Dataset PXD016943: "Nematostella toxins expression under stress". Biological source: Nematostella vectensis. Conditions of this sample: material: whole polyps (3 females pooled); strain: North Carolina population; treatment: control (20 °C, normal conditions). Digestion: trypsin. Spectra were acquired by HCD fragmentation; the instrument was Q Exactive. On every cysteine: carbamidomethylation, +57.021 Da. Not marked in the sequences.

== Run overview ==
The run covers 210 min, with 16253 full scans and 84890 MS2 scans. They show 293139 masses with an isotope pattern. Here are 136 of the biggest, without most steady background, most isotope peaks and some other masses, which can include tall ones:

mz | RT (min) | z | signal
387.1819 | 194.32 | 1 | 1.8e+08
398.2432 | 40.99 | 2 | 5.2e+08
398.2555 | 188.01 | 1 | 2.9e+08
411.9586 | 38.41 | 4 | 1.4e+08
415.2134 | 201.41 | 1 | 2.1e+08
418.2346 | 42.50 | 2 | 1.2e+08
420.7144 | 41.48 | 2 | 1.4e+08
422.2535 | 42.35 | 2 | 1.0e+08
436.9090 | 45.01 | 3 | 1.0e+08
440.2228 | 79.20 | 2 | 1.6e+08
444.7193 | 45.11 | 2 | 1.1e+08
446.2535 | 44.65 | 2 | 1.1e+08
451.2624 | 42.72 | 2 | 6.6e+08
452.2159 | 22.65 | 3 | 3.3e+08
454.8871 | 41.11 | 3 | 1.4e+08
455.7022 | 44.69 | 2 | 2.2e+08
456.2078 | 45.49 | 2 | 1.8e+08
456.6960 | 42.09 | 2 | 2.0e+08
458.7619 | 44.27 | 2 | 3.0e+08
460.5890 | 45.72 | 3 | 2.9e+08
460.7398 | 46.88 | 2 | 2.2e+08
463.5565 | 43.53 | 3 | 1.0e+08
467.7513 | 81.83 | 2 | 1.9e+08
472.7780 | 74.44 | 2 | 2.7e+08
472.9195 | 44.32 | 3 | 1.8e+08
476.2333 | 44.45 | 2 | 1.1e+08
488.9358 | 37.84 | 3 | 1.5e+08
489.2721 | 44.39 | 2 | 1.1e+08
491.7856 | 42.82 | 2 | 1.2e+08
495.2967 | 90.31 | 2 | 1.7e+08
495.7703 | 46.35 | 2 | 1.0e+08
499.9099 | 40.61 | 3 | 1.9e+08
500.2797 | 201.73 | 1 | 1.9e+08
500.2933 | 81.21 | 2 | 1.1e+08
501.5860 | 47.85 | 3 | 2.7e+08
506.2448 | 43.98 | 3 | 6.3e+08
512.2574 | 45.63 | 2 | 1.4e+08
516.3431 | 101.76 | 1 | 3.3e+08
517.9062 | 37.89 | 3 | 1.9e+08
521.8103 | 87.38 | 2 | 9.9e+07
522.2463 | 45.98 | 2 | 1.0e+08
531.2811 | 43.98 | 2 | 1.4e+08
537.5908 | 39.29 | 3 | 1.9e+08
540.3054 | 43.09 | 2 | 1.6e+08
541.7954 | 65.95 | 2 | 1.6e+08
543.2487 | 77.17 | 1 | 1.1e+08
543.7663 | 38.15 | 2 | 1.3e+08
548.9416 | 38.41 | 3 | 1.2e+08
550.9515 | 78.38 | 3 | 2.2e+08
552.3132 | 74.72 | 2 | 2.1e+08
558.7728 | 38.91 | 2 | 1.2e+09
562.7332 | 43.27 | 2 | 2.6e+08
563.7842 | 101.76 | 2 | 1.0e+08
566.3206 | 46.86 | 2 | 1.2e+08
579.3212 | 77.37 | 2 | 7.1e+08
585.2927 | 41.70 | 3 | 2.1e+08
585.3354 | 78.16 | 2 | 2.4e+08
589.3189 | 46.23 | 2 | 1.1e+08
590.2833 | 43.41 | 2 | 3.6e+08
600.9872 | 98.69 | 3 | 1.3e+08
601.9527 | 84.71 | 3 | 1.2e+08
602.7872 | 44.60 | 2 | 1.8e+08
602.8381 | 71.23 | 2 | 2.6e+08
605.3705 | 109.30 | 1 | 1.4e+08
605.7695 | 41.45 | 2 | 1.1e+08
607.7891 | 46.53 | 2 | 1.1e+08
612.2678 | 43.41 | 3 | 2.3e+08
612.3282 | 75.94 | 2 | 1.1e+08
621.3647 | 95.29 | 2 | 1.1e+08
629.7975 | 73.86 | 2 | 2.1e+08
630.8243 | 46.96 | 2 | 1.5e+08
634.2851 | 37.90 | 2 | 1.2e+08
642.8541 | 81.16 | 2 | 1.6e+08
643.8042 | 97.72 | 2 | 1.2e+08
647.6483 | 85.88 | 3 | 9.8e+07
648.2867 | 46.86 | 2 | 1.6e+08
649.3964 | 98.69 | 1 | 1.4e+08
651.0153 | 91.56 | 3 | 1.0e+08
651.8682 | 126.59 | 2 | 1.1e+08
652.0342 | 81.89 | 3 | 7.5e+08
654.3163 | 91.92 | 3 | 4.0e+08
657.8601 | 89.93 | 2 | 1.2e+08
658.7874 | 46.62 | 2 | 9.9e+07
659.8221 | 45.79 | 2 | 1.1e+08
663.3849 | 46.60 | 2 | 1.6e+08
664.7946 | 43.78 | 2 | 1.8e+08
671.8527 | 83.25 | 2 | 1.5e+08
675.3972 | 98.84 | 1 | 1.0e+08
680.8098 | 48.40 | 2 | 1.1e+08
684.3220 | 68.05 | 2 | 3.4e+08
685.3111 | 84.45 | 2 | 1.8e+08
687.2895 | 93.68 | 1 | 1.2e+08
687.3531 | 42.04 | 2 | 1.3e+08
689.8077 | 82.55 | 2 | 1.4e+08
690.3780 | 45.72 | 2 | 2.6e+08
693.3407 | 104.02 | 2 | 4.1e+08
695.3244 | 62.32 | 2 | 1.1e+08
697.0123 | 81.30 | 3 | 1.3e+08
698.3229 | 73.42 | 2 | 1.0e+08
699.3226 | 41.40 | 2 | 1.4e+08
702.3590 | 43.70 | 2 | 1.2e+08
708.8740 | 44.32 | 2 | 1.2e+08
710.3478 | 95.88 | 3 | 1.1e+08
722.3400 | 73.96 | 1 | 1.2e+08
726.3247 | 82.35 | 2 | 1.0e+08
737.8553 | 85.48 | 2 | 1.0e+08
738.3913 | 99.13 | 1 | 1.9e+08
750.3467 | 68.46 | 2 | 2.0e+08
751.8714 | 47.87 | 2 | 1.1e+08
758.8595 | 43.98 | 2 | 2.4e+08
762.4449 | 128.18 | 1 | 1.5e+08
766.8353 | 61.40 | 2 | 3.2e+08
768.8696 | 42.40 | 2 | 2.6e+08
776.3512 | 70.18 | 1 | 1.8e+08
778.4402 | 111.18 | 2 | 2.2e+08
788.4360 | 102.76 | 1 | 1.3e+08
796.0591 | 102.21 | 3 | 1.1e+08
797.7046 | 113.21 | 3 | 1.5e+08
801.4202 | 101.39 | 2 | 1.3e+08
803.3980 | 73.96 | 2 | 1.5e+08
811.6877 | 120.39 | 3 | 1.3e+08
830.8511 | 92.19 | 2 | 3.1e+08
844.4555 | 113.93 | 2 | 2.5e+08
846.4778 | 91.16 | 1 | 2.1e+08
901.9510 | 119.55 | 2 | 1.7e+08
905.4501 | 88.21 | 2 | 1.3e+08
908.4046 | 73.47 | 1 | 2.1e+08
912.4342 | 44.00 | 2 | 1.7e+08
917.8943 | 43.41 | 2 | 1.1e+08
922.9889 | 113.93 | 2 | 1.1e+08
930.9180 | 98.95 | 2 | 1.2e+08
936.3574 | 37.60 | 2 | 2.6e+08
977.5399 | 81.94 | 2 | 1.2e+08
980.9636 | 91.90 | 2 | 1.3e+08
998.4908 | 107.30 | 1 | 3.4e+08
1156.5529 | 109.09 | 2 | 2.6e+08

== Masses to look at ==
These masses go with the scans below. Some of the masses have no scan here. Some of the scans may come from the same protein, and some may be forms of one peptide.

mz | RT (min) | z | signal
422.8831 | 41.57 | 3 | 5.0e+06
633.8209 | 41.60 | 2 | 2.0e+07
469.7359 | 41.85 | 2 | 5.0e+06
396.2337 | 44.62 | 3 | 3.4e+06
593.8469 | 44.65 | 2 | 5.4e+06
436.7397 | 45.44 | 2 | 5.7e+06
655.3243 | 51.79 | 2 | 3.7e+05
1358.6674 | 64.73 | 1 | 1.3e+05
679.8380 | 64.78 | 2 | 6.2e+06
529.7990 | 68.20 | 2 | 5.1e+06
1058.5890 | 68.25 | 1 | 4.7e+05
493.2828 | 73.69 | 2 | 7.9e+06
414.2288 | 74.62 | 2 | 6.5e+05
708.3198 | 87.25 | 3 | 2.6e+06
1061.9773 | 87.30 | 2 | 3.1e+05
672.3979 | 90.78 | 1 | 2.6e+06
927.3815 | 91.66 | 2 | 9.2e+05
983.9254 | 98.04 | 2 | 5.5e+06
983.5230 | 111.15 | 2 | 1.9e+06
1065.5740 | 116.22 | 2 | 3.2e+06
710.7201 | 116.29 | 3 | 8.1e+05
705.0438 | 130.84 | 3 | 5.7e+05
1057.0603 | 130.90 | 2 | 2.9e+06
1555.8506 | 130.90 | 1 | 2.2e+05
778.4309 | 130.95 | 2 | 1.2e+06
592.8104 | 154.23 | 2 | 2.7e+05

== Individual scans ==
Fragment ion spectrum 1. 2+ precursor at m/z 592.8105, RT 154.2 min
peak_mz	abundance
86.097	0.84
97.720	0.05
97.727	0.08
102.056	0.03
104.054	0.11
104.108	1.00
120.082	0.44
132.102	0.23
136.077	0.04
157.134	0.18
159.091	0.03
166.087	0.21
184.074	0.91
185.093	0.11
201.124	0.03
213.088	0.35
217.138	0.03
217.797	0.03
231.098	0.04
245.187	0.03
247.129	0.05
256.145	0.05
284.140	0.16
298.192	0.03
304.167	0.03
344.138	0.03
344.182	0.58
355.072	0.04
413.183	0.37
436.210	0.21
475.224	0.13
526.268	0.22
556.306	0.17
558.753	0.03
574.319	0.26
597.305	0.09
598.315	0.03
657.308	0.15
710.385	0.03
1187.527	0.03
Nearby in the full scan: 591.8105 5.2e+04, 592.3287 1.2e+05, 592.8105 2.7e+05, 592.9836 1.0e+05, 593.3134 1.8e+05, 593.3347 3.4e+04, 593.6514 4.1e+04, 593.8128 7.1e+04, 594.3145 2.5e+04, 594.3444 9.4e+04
Best hit: ALPWEIMPDL (confidence 99%)
Peak annotations: 132.102 is y1, 247.129 is y2, 344.182 is y3, 475.224 is y4, 597.305 is b5, 710.385 is b6, 157.134 is a2, 413.183 is int PWE, 526.268 is int LPWE, 657.308 is int PWEIM, 86.097 is imm L/I, 102.056 is imm E, 104.054 is imm M, 159.091 is imm W

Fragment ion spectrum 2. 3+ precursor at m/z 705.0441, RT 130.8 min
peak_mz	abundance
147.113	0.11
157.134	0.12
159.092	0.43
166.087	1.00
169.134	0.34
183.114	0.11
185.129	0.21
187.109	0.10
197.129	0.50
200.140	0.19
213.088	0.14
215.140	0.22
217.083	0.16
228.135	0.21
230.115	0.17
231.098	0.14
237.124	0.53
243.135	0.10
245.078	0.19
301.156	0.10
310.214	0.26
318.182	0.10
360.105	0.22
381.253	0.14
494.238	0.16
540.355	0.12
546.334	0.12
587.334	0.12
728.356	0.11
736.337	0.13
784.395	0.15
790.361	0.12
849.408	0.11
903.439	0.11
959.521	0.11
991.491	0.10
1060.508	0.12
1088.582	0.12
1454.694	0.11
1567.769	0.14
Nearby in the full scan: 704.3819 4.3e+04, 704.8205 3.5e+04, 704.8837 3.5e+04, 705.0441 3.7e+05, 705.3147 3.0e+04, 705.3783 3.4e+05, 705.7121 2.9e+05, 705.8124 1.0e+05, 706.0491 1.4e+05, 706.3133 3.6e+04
Best hit: IDHQPVTEASYVNIPVIAF (confidence 90%)
Peak annotations: 166.087 is y1, 237.124 is y2, 546.334 is y5, 494.238 is b4, 991.491 is b9, 1454.694 is b13, 1567.769 is b14, 784.395 is b14^2, 1060.508 is b10-H2O, 310.214 is int IPV, 381.253 is int PVIA

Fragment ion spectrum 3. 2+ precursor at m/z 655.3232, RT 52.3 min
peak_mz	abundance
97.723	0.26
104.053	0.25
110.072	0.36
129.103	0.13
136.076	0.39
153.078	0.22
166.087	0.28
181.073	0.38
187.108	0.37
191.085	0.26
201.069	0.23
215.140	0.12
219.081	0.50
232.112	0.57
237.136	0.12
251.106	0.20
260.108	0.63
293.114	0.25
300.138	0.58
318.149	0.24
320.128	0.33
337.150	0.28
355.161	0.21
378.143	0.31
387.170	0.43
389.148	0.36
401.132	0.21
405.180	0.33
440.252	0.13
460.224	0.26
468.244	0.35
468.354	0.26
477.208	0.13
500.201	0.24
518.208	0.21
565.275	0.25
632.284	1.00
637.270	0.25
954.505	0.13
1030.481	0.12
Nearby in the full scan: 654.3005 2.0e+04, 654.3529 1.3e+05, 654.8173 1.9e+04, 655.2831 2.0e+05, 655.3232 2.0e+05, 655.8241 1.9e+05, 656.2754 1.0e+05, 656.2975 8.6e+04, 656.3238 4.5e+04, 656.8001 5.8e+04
Best hit: (carb)-HVDVAIPCNNK (confidence 40%)
Peak annotations: 632.284 is y5, 1030.481 is y9, 181.073 is b1, 565.275 is b5, 129.103 is y1-H2O, 518.208 is y4-NH3, 153.078 is a1, 110.072 is imm H

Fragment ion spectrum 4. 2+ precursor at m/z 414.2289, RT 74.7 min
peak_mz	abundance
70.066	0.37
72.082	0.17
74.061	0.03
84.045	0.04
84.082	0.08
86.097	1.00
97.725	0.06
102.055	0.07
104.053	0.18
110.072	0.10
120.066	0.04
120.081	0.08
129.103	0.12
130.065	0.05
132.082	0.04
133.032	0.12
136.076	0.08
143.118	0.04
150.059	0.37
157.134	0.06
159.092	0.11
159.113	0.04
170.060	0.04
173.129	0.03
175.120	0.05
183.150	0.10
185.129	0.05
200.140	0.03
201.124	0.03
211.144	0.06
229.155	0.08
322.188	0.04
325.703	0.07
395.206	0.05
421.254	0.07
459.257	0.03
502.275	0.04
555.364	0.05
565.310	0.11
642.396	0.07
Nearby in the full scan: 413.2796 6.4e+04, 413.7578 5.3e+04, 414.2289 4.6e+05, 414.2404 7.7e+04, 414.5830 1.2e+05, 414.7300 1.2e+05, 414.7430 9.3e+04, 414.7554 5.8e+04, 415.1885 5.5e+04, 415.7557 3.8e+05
Best hit: GIHSIGLM (confidence 45%)
Peak annotations: 150.059 is y1, 395.206 is b4, 565.310 is b6, 502.275 is y5-H2O, 143.118 is a2, 173.129 is int SI-CO, 201.124 is int SI, 86.097 is imm L/I, 104.053 is imm M, 110.072 is imm H

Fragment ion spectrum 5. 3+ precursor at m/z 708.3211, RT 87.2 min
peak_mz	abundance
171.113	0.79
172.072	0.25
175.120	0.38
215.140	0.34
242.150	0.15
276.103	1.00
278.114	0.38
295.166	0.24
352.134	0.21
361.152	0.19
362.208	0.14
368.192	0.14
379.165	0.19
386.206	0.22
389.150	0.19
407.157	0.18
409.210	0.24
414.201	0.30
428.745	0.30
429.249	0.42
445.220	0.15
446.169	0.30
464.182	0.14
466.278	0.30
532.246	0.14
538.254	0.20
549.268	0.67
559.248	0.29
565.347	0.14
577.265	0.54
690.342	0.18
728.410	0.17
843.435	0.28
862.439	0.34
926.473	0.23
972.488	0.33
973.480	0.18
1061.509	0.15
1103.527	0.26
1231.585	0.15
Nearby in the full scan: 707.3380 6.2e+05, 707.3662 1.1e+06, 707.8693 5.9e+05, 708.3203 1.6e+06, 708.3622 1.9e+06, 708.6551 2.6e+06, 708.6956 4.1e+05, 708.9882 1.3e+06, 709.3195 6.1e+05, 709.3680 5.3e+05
Best hit: LGANNCDFQMEDYVYKR (confidence 99%)
Peak annotations: 175.120 is y1, 466.278 is y3, 565.347 is y4, 728.410 is y5, 843.435 is y6, 972.488 is y7, 1103.527 is y8, 1231.585 is y9, 171.113 is b2, 242.150 is b3, 389.150 is int QME

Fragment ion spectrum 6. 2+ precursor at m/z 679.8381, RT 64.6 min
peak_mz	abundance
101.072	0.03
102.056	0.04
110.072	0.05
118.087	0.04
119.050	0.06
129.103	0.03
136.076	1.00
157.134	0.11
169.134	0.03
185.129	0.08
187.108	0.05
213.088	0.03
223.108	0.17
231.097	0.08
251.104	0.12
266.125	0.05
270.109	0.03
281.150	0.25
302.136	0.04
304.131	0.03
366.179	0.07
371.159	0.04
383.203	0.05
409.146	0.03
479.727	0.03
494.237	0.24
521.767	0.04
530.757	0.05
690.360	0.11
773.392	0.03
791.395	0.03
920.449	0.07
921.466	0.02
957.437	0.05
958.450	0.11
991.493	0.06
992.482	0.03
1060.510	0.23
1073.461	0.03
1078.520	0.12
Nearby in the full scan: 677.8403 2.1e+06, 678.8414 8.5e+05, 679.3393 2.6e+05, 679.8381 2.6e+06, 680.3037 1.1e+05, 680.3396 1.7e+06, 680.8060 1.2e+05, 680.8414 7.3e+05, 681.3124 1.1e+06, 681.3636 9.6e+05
Best hit: IDHQPVTEASYV (confidence 99%)
Peak annotations: 118.087 is y1, 281.150 is y2, 366.179 is b3, 494.237 is b4, 690.360 is b6, 920.449 is b8, 991.493 is b9, 1078.520 is b10, 773.392 is b7-H2O, 1060.510 is b10-H2O, 530.757 is b10-H2O^2, 213.088 is int TE-H2O, 223.108 is int SY-CO, 231.097 is int TE, 251.104 is int SY, 266.125 is int HQ, 302.136 is int TEA, 101.072 is imm Q, 102.056 is imm E, 110.072 is imm H, 136.076 is imm Y

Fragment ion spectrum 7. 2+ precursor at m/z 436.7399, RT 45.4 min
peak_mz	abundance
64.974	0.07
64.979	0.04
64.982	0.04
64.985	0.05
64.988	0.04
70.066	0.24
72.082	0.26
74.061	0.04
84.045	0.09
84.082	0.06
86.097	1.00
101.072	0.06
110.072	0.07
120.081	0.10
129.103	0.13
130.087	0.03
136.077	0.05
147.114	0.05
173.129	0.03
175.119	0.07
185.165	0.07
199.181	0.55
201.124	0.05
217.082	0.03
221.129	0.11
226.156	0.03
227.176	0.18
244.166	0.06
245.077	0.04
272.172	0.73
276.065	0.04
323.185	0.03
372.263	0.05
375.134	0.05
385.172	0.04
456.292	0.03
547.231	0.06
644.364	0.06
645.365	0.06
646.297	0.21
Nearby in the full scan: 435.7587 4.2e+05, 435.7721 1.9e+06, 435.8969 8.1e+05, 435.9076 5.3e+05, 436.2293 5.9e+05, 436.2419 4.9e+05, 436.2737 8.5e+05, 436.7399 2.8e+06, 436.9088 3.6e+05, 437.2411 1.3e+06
Best hit: LIVCDPR (confidence 85%)
Peak annotations: 175.119 is y1, 272.172 is y2, 547.231 is y4, 646.297 is y5, 227.176 is b2, 199.181 is a2, 276.065 is int CD, 375.134 is int VCD, 70.066 is imm P, 72.082 is imm V, 86.097 is imm L/I

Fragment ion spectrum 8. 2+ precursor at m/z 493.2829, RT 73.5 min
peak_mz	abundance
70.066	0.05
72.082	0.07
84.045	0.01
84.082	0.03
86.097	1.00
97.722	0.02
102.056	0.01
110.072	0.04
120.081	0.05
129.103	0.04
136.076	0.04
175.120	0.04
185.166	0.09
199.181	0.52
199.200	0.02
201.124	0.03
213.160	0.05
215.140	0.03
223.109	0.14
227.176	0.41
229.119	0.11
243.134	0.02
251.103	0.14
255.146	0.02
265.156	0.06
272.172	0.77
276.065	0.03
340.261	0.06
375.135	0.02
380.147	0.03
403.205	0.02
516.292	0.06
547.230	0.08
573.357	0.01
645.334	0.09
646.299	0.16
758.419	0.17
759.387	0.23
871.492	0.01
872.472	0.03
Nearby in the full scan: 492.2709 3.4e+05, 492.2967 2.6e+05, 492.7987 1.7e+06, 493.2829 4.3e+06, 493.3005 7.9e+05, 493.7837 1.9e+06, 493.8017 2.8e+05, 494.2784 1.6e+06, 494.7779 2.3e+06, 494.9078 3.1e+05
Against scan 7, the neutral mass is about 113.09 Da heavier. Shared peaks include scan 7's b2, y1, y2, y4 and y5.
Best hit: LLIVCDPR (confidence 99%)
Peak annotations: 175.120 is y1, 272.172 is y2, 547.230 is y4, 646.299 is y5, 759.387 is y6, 872.472 is y7, 227.176 is b2, 340.261 is b3, 255.146 is y2-NH3, 199.181 is a2, 185.166 is int IV-CO, 213.160 is int IV, 276.065 is int CD, 375.135 is int VCD, 70.066 is imm P, 72.082 is imm V, 86.097 is imm L/I

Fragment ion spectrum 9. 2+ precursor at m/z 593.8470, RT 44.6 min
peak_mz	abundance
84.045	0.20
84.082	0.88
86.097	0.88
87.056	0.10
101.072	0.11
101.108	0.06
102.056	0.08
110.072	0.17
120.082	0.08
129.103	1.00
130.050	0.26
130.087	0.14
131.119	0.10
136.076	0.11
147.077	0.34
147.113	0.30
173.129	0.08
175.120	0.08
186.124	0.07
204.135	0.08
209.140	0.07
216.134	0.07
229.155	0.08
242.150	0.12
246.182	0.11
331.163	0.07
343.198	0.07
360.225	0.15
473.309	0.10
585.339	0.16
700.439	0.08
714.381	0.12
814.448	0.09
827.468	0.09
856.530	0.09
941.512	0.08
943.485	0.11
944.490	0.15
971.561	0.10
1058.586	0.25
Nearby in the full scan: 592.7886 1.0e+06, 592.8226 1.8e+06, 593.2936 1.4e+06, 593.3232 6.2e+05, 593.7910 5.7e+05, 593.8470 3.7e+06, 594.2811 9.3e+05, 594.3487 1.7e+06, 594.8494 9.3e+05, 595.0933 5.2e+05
Best hit: KSDGVNIINVK (confidence 99%)
Peak annotations: 147.113 is y1, 246.182 is y2, 360.225 is y3, 473.309 is y4, 700.439 is y6, 856.530 is y8, 971.561 is y9, 1058.586 is y10, 216.134 is b2, 331.163 is b3, 714.381 is b7, 827.468 is b8, 941.512 is b9, 129.103 is y1-H2O, 130.087 is y1-NH3, 229.155 is y2-NH3, 343.198 is y3-NH3, 101.108 is a1, 84.082 is imm K-NH3, 86.097 is imm L/I, 87.056 is imm N

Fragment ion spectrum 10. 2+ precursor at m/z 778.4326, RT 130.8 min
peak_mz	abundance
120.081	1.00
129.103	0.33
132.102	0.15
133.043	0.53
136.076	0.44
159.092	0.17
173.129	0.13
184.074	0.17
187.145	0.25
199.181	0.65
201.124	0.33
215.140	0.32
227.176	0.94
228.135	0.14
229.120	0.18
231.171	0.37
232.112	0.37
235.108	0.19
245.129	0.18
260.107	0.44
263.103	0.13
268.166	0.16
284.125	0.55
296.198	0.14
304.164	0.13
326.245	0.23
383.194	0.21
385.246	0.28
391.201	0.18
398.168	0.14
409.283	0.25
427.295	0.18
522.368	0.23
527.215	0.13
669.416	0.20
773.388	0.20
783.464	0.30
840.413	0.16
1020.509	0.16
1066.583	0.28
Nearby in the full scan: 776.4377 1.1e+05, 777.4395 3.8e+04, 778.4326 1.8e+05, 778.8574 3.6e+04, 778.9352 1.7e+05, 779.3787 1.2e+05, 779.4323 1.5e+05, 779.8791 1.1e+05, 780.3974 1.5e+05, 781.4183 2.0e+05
Best hit: IIVTIENPADVCVI (confidence 99%)
Peak annotations: 132.102 is y1, 231.171 is y2, 391.201 is y3, 773.388 is y7, 227.176 is b2, 326.245 is b3, 427.295 is b4, 669.416 is b6, 783.464 is b7, 1066.583 is b10, 409.283 is b4-H2O, 522.368 is b5-H2O, 199.181 is a2, 284.125 is int PAD, 383.194 is int PADV, 398.168 is int NPAD, 133.043 is imm C(cam)

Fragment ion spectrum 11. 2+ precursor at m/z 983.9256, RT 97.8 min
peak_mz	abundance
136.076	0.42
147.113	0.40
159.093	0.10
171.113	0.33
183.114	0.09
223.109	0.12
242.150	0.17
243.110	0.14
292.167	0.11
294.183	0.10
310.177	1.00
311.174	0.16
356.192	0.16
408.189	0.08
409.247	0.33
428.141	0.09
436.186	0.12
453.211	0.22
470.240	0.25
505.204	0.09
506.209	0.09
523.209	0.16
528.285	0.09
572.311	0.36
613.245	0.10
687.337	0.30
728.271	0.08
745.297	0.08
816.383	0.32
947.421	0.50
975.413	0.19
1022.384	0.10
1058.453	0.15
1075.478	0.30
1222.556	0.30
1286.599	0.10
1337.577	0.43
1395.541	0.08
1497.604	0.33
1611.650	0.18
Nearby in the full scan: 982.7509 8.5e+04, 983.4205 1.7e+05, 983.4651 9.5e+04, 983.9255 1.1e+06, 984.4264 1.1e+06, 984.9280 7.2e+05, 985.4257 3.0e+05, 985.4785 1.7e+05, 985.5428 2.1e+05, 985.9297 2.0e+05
Against scan 5, this peptide measures about 156.10 Da lighter. Recurring here: scan 5's b2 and b3. Shifted by that mass: that scan's y3 to 310.177 (y2 here), y4 to 409.247 (y3 here), y5 to 572.311 (y4 here), y6 to 687.337 (y5 here), y7 to 816.383 (y6 here).
Best hit: LGANNCDFQMEDYVYK (confidence 99%)
Peak annotations: 147.113 is y1, 310.177 is y2, 409.247 is y3, 572.311 is y4, 687.337 is y5, 816.383 is y6, 947.421 is y7, 1075.478 is y8, 1222.556 is y9, 1337.577 is y10, 1497.604 is y11, 1611.650 is y12, 171.113 is b2, 242.150 is b3, 356.192 is b4, 470.240 is b5, 745.297 is b7, 1395.541 is b12, 292.167 is y2-H2O, 1058.453 is y8-NH3, 453.211 is b5-NH3, 613.245 is b6-NH3, 728.271 is b7-NH3, 975.413 is parent-NH3^2, 243.110 is int GAN, 136.076 is imm Y

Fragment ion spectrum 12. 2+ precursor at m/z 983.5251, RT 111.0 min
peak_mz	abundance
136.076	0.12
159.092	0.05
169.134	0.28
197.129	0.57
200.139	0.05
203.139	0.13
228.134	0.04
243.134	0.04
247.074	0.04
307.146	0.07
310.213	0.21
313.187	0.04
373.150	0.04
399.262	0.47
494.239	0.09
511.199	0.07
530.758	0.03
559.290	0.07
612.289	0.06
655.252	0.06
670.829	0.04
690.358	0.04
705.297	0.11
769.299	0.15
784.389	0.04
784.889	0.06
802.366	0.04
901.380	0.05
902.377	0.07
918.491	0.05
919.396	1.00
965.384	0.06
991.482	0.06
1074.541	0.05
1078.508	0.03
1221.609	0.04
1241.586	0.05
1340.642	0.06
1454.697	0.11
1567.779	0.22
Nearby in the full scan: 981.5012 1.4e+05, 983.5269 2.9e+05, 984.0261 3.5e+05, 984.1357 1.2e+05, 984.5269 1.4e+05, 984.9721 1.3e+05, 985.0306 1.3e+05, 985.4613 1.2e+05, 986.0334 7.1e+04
Compared with scan 2, this peptide measures about 147.07 Da lighter. Recurring here: that scan's b4, b9, b13, b14 and b14^2. Moved by the same mass: that scan's y5 to 399.262 (y4 here).
Best hit: IDHQPVTEASYVNIPVIA (confidence 99%)
Peak annotations: 203.139 is y2, 399.262 is y4, 494.239 is b4, 690.358 is b6, 991.482 is b9, 1078.508 is b10, 1241.586 is b11, 1340.642 is b12, 670.829 is b12^2, 1454.697 is b13, 1567.779 is b14, 784.389 is b14^2, 530.758 is b10-H2O^2, 612.289 is b11-H2O^2, 310.213 is int IPV, 136.076 is imm Y, 784.889 is b14^2 13C

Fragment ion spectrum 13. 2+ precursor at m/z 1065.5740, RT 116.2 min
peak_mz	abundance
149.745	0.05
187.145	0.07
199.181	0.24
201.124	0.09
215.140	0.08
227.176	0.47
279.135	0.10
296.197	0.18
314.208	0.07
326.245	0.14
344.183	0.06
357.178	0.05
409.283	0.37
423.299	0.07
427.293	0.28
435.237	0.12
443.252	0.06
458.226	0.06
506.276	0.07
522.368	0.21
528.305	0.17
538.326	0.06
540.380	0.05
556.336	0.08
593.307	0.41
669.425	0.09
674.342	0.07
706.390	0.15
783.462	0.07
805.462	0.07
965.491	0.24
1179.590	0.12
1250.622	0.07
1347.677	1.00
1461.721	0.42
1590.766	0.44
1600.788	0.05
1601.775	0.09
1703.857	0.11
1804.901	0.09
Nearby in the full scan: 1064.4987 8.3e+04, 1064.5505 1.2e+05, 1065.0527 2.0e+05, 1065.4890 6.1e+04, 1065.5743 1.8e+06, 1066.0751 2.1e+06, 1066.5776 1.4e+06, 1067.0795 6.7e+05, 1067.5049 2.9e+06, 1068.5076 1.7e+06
Relative to scan 10, the neutral mass is about 574.28 Da heavier. Shared peaks include scan 10's b2, b3, b4, b6 and b7. Moved by the same mass: that scan's y1 to 706.390 (y6 here), y2 to 805.462 (y7 here), y3 to 965.491 (y8 here), y7 to 1347.677 (y12 here).
Best hit: IIVTIENPADVCVISARPY (confidence 99%)
Peak annotations: 279.135 is y2, 435.237 is y3, 506.276 is y4, 593.307 is y5, 706.390 is y6, 805.462 is y7, 965.491 is y8, 1179.590 is y10, 1250.622 is y11, 1347.677 is y12, 674.342 is y12^2, 1461.721 is y13, 1590.766 is y14, 1703.857 is y15, 1804.901 is y16, 227.176 is b2, 326.245 is b3, 427.293 is b4, 540.380 is b5, 669.425 is b6, 783.462 is b7, 409.283 is b4-H2O, 522.368 is b5-H2O, 199.181 is a2, 187.145 is int TI-CO, 201.124 is int VT, 215.140 is int TI, 296.197 is int IVT-H2O, 314.208 is int IVT, 344.183 is int TIE, 357.178 is int IEN, 443.252 is int VTIE, 458.226 is int TIEN

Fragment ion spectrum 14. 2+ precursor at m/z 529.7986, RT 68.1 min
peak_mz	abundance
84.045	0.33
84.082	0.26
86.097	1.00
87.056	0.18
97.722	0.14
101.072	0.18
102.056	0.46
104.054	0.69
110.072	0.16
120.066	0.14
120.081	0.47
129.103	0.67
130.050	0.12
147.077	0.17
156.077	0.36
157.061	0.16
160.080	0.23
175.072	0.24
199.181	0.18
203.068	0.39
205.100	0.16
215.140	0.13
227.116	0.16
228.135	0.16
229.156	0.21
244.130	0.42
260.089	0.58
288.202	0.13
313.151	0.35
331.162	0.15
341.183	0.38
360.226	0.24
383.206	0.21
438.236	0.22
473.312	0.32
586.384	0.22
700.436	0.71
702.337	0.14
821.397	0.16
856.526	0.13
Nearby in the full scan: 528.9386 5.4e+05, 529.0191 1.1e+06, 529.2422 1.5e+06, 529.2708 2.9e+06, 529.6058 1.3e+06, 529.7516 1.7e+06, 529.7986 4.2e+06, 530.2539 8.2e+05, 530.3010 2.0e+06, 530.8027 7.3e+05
Against scan 9, this peptide measures about 128.10 Da lighter. Recurring here: scan 9's y3, y4, y6 and y8. Shifted by that mass: that scan's b3 to 203.068 (b2 here).
Best hit: SDGVNIINVK (confidence 99%)
Peak annotations: 360.226 is y3, 473.312 is y4, 700.436 is y6, 856.526 is y8, 203.068 is b2, 260.089 is b3, 129.103 is y1-H2O, 229.156 is y2-NH3, 175.072 is a2, 84.082 is imm K-NH3, 86.097 is imm L/I, 87.056 is imm N

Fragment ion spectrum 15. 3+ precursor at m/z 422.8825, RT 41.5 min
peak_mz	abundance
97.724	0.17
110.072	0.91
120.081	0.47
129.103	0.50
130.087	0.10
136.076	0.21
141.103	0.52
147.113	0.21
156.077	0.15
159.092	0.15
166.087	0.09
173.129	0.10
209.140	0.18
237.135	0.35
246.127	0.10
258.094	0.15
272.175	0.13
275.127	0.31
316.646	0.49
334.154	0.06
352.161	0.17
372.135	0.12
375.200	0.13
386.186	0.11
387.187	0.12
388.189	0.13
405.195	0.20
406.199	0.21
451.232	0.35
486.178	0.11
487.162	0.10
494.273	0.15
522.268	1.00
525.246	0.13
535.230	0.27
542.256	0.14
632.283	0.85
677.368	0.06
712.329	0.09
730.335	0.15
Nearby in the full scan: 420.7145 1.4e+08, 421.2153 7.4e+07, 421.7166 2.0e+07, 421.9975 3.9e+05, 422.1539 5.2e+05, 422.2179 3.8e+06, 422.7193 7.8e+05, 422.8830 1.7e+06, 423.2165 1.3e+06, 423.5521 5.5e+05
Best hit: HVDVAIPCNNK (confidence 99%)
Peak annotations: 147.113 is y1, 375.200 is y3, 535.230 is y4, 632.283 is y5, 316.646 is y5^2, 237.135 is b2, 352.161 is b3, 451.232 is b4, 522.268 is b5, 129.103 is y1-H2O, 130.087 is y1-NH3, 334.154 is b3-H2O, 209.140 is a2, 494.273 is a5, 372.135 is int PCN, 486.178 is int PCNN, 110.072 is imm H

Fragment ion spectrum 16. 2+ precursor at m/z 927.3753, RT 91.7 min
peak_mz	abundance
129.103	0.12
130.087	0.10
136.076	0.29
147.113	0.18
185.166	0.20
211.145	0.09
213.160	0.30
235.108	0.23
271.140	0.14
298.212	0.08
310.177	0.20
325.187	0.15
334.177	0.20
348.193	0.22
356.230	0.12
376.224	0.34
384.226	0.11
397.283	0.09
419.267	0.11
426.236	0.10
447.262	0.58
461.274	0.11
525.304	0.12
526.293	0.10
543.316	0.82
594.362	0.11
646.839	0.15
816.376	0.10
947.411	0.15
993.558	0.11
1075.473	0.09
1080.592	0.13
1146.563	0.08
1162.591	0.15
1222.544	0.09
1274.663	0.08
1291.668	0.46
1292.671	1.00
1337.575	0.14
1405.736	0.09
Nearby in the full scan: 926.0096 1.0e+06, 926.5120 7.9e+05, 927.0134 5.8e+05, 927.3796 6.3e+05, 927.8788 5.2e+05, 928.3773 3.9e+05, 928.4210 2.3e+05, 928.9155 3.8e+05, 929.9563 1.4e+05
Against scan 11, this peptide measures about 113.10 Da lighter. Shared peaks include scan 11's y1, y2, y6, y7, y8, y9 and y10.
Best hit: GANNCDFQMEDYVYK (confidence 90%)
Peak annotations: 147.113 is y1, 310.177 is y2, 816.376 is y6, 947.411 is y7, 1075.473 is y8, 1222.544 is y9, 1337.575 is y10, 129.103 is y1-H2O, 130.087 is y1-NH3, 136.076 is imm Y

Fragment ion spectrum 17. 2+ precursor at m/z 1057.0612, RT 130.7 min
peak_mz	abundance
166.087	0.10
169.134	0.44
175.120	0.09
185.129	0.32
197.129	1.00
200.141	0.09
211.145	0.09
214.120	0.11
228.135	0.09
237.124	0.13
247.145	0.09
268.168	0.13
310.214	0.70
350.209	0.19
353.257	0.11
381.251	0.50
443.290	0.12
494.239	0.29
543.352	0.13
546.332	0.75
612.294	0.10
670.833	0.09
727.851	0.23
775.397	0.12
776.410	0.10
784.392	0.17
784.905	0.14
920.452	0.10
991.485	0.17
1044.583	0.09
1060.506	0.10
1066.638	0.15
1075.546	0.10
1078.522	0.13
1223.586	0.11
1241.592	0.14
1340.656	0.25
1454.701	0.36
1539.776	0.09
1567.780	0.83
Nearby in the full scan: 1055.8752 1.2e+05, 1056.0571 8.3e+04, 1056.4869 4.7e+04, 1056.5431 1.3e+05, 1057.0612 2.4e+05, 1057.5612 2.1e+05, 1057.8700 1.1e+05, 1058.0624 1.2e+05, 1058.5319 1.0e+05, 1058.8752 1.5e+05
Same neutral mass as scan 2, in a different charge state and at about the same time. Shared peaks include that scan's b4, b9, b13, b14, b14^2, y1, y2 and y5.
Best hit: IDHQPVTEASYVNIPVIAF (confidence 99%)
Peak annotations: 166.087 is y1, 237.124 is y2, 350.209 is y3, 546.332 is y5, 494.239 is b4, 920.452 is b8, 991.485 is b9, 1078.522 is b10, 1241.592 is b11, 1340.656 is b12, 670.833 is b12^2, 1454.701 is b13, 727.851 is b13^2, 1567.780 is b14, 784.392 is b14^2, 1060.506 is b10-H2O, 1223.586 is b11-H2O, 612.294 is b11-H2O^2, 775.397 is b14-H2O^2, 169.134 is int PV-CO, 185.129 is int IA, 197.129 is int PV, 200.141 is int NI-CO, 211.145 is int IP, 214.120 is int VN, 228.135 is int NI, 310.214 is int IPV, 381.251 is int PVIA

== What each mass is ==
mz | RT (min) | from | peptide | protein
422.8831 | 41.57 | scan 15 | HVDVAIPCNNK | v1g198553
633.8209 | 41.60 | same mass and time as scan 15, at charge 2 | HVDVAIPCNNK | v1g198553
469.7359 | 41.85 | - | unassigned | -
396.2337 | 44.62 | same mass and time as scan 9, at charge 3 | KSDGVNIINVK | v1g198553
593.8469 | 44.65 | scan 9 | KSDGVNIINVK | v1g198553
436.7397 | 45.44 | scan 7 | LIVCDPR | v1g198553
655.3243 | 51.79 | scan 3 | (carb)-HVDVAIPCNNK (only a guess) | v1g198553, if the peptide is right
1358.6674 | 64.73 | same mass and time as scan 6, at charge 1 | IDHQPVTEASYV | v1g198553
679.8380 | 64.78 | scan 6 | IDHQPVTEASYV | v1g198553
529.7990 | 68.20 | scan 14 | SDGVNIINVK | v1g198553
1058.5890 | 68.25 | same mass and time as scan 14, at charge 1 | SDGVNIINVK | v1g198553
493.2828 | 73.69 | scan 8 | LLIVCDPR | v1g198553
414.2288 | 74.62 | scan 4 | GIHSIGLM (only a guess) | v1g198553, if the peptide is right
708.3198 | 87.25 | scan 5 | LGANNCDFQMEDYVYKR | v1g198553
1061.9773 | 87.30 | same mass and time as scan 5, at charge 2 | LGANNCDFQMEDYVYKR | v1g198553
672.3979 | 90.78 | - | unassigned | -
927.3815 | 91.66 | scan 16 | GANNCDFQMEDYVYK | v1g198553
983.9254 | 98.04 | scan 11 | LGANNCDFQMEDYVYK | v1g198553
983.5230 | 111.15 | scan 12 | IDHQPVTEASYVNIPVIA | v1g198553
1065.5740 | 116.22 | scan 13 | IIVTIENPADVCVISARPY | v1g198553
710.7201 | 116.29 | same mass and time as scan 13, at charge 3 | IIVTIENPADVCVISARPY | v1g198553
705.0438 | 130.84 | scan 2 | IDHQPVTEASYVNIPVIAF | v1g198553
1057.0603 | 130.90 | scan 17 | IDHQPVTEASYVNIPVIAF | v1g198553
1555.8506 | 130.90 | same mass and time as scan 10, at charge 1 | IIVTIENPADVCVI | v1g198553
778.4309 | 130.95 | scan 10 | IIVTIENPADVCVI | v1g198553
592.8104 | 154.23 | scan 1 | ALPWEIMPDL | v1g198553

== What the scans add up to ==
- Scans 1, 2, 5, 6, 7, 8, 9, 10, 11, 12, 13, 14, 15, 16 and 17: 14 peptides of Small ribosomal subunit protein uS2 (v1g198553, A7RKS5). These scans cover residues 25-52, 64-82, 121-147, 156-166 and 192-201 of its 310 residues. Scans 3 and 4 may belong here too.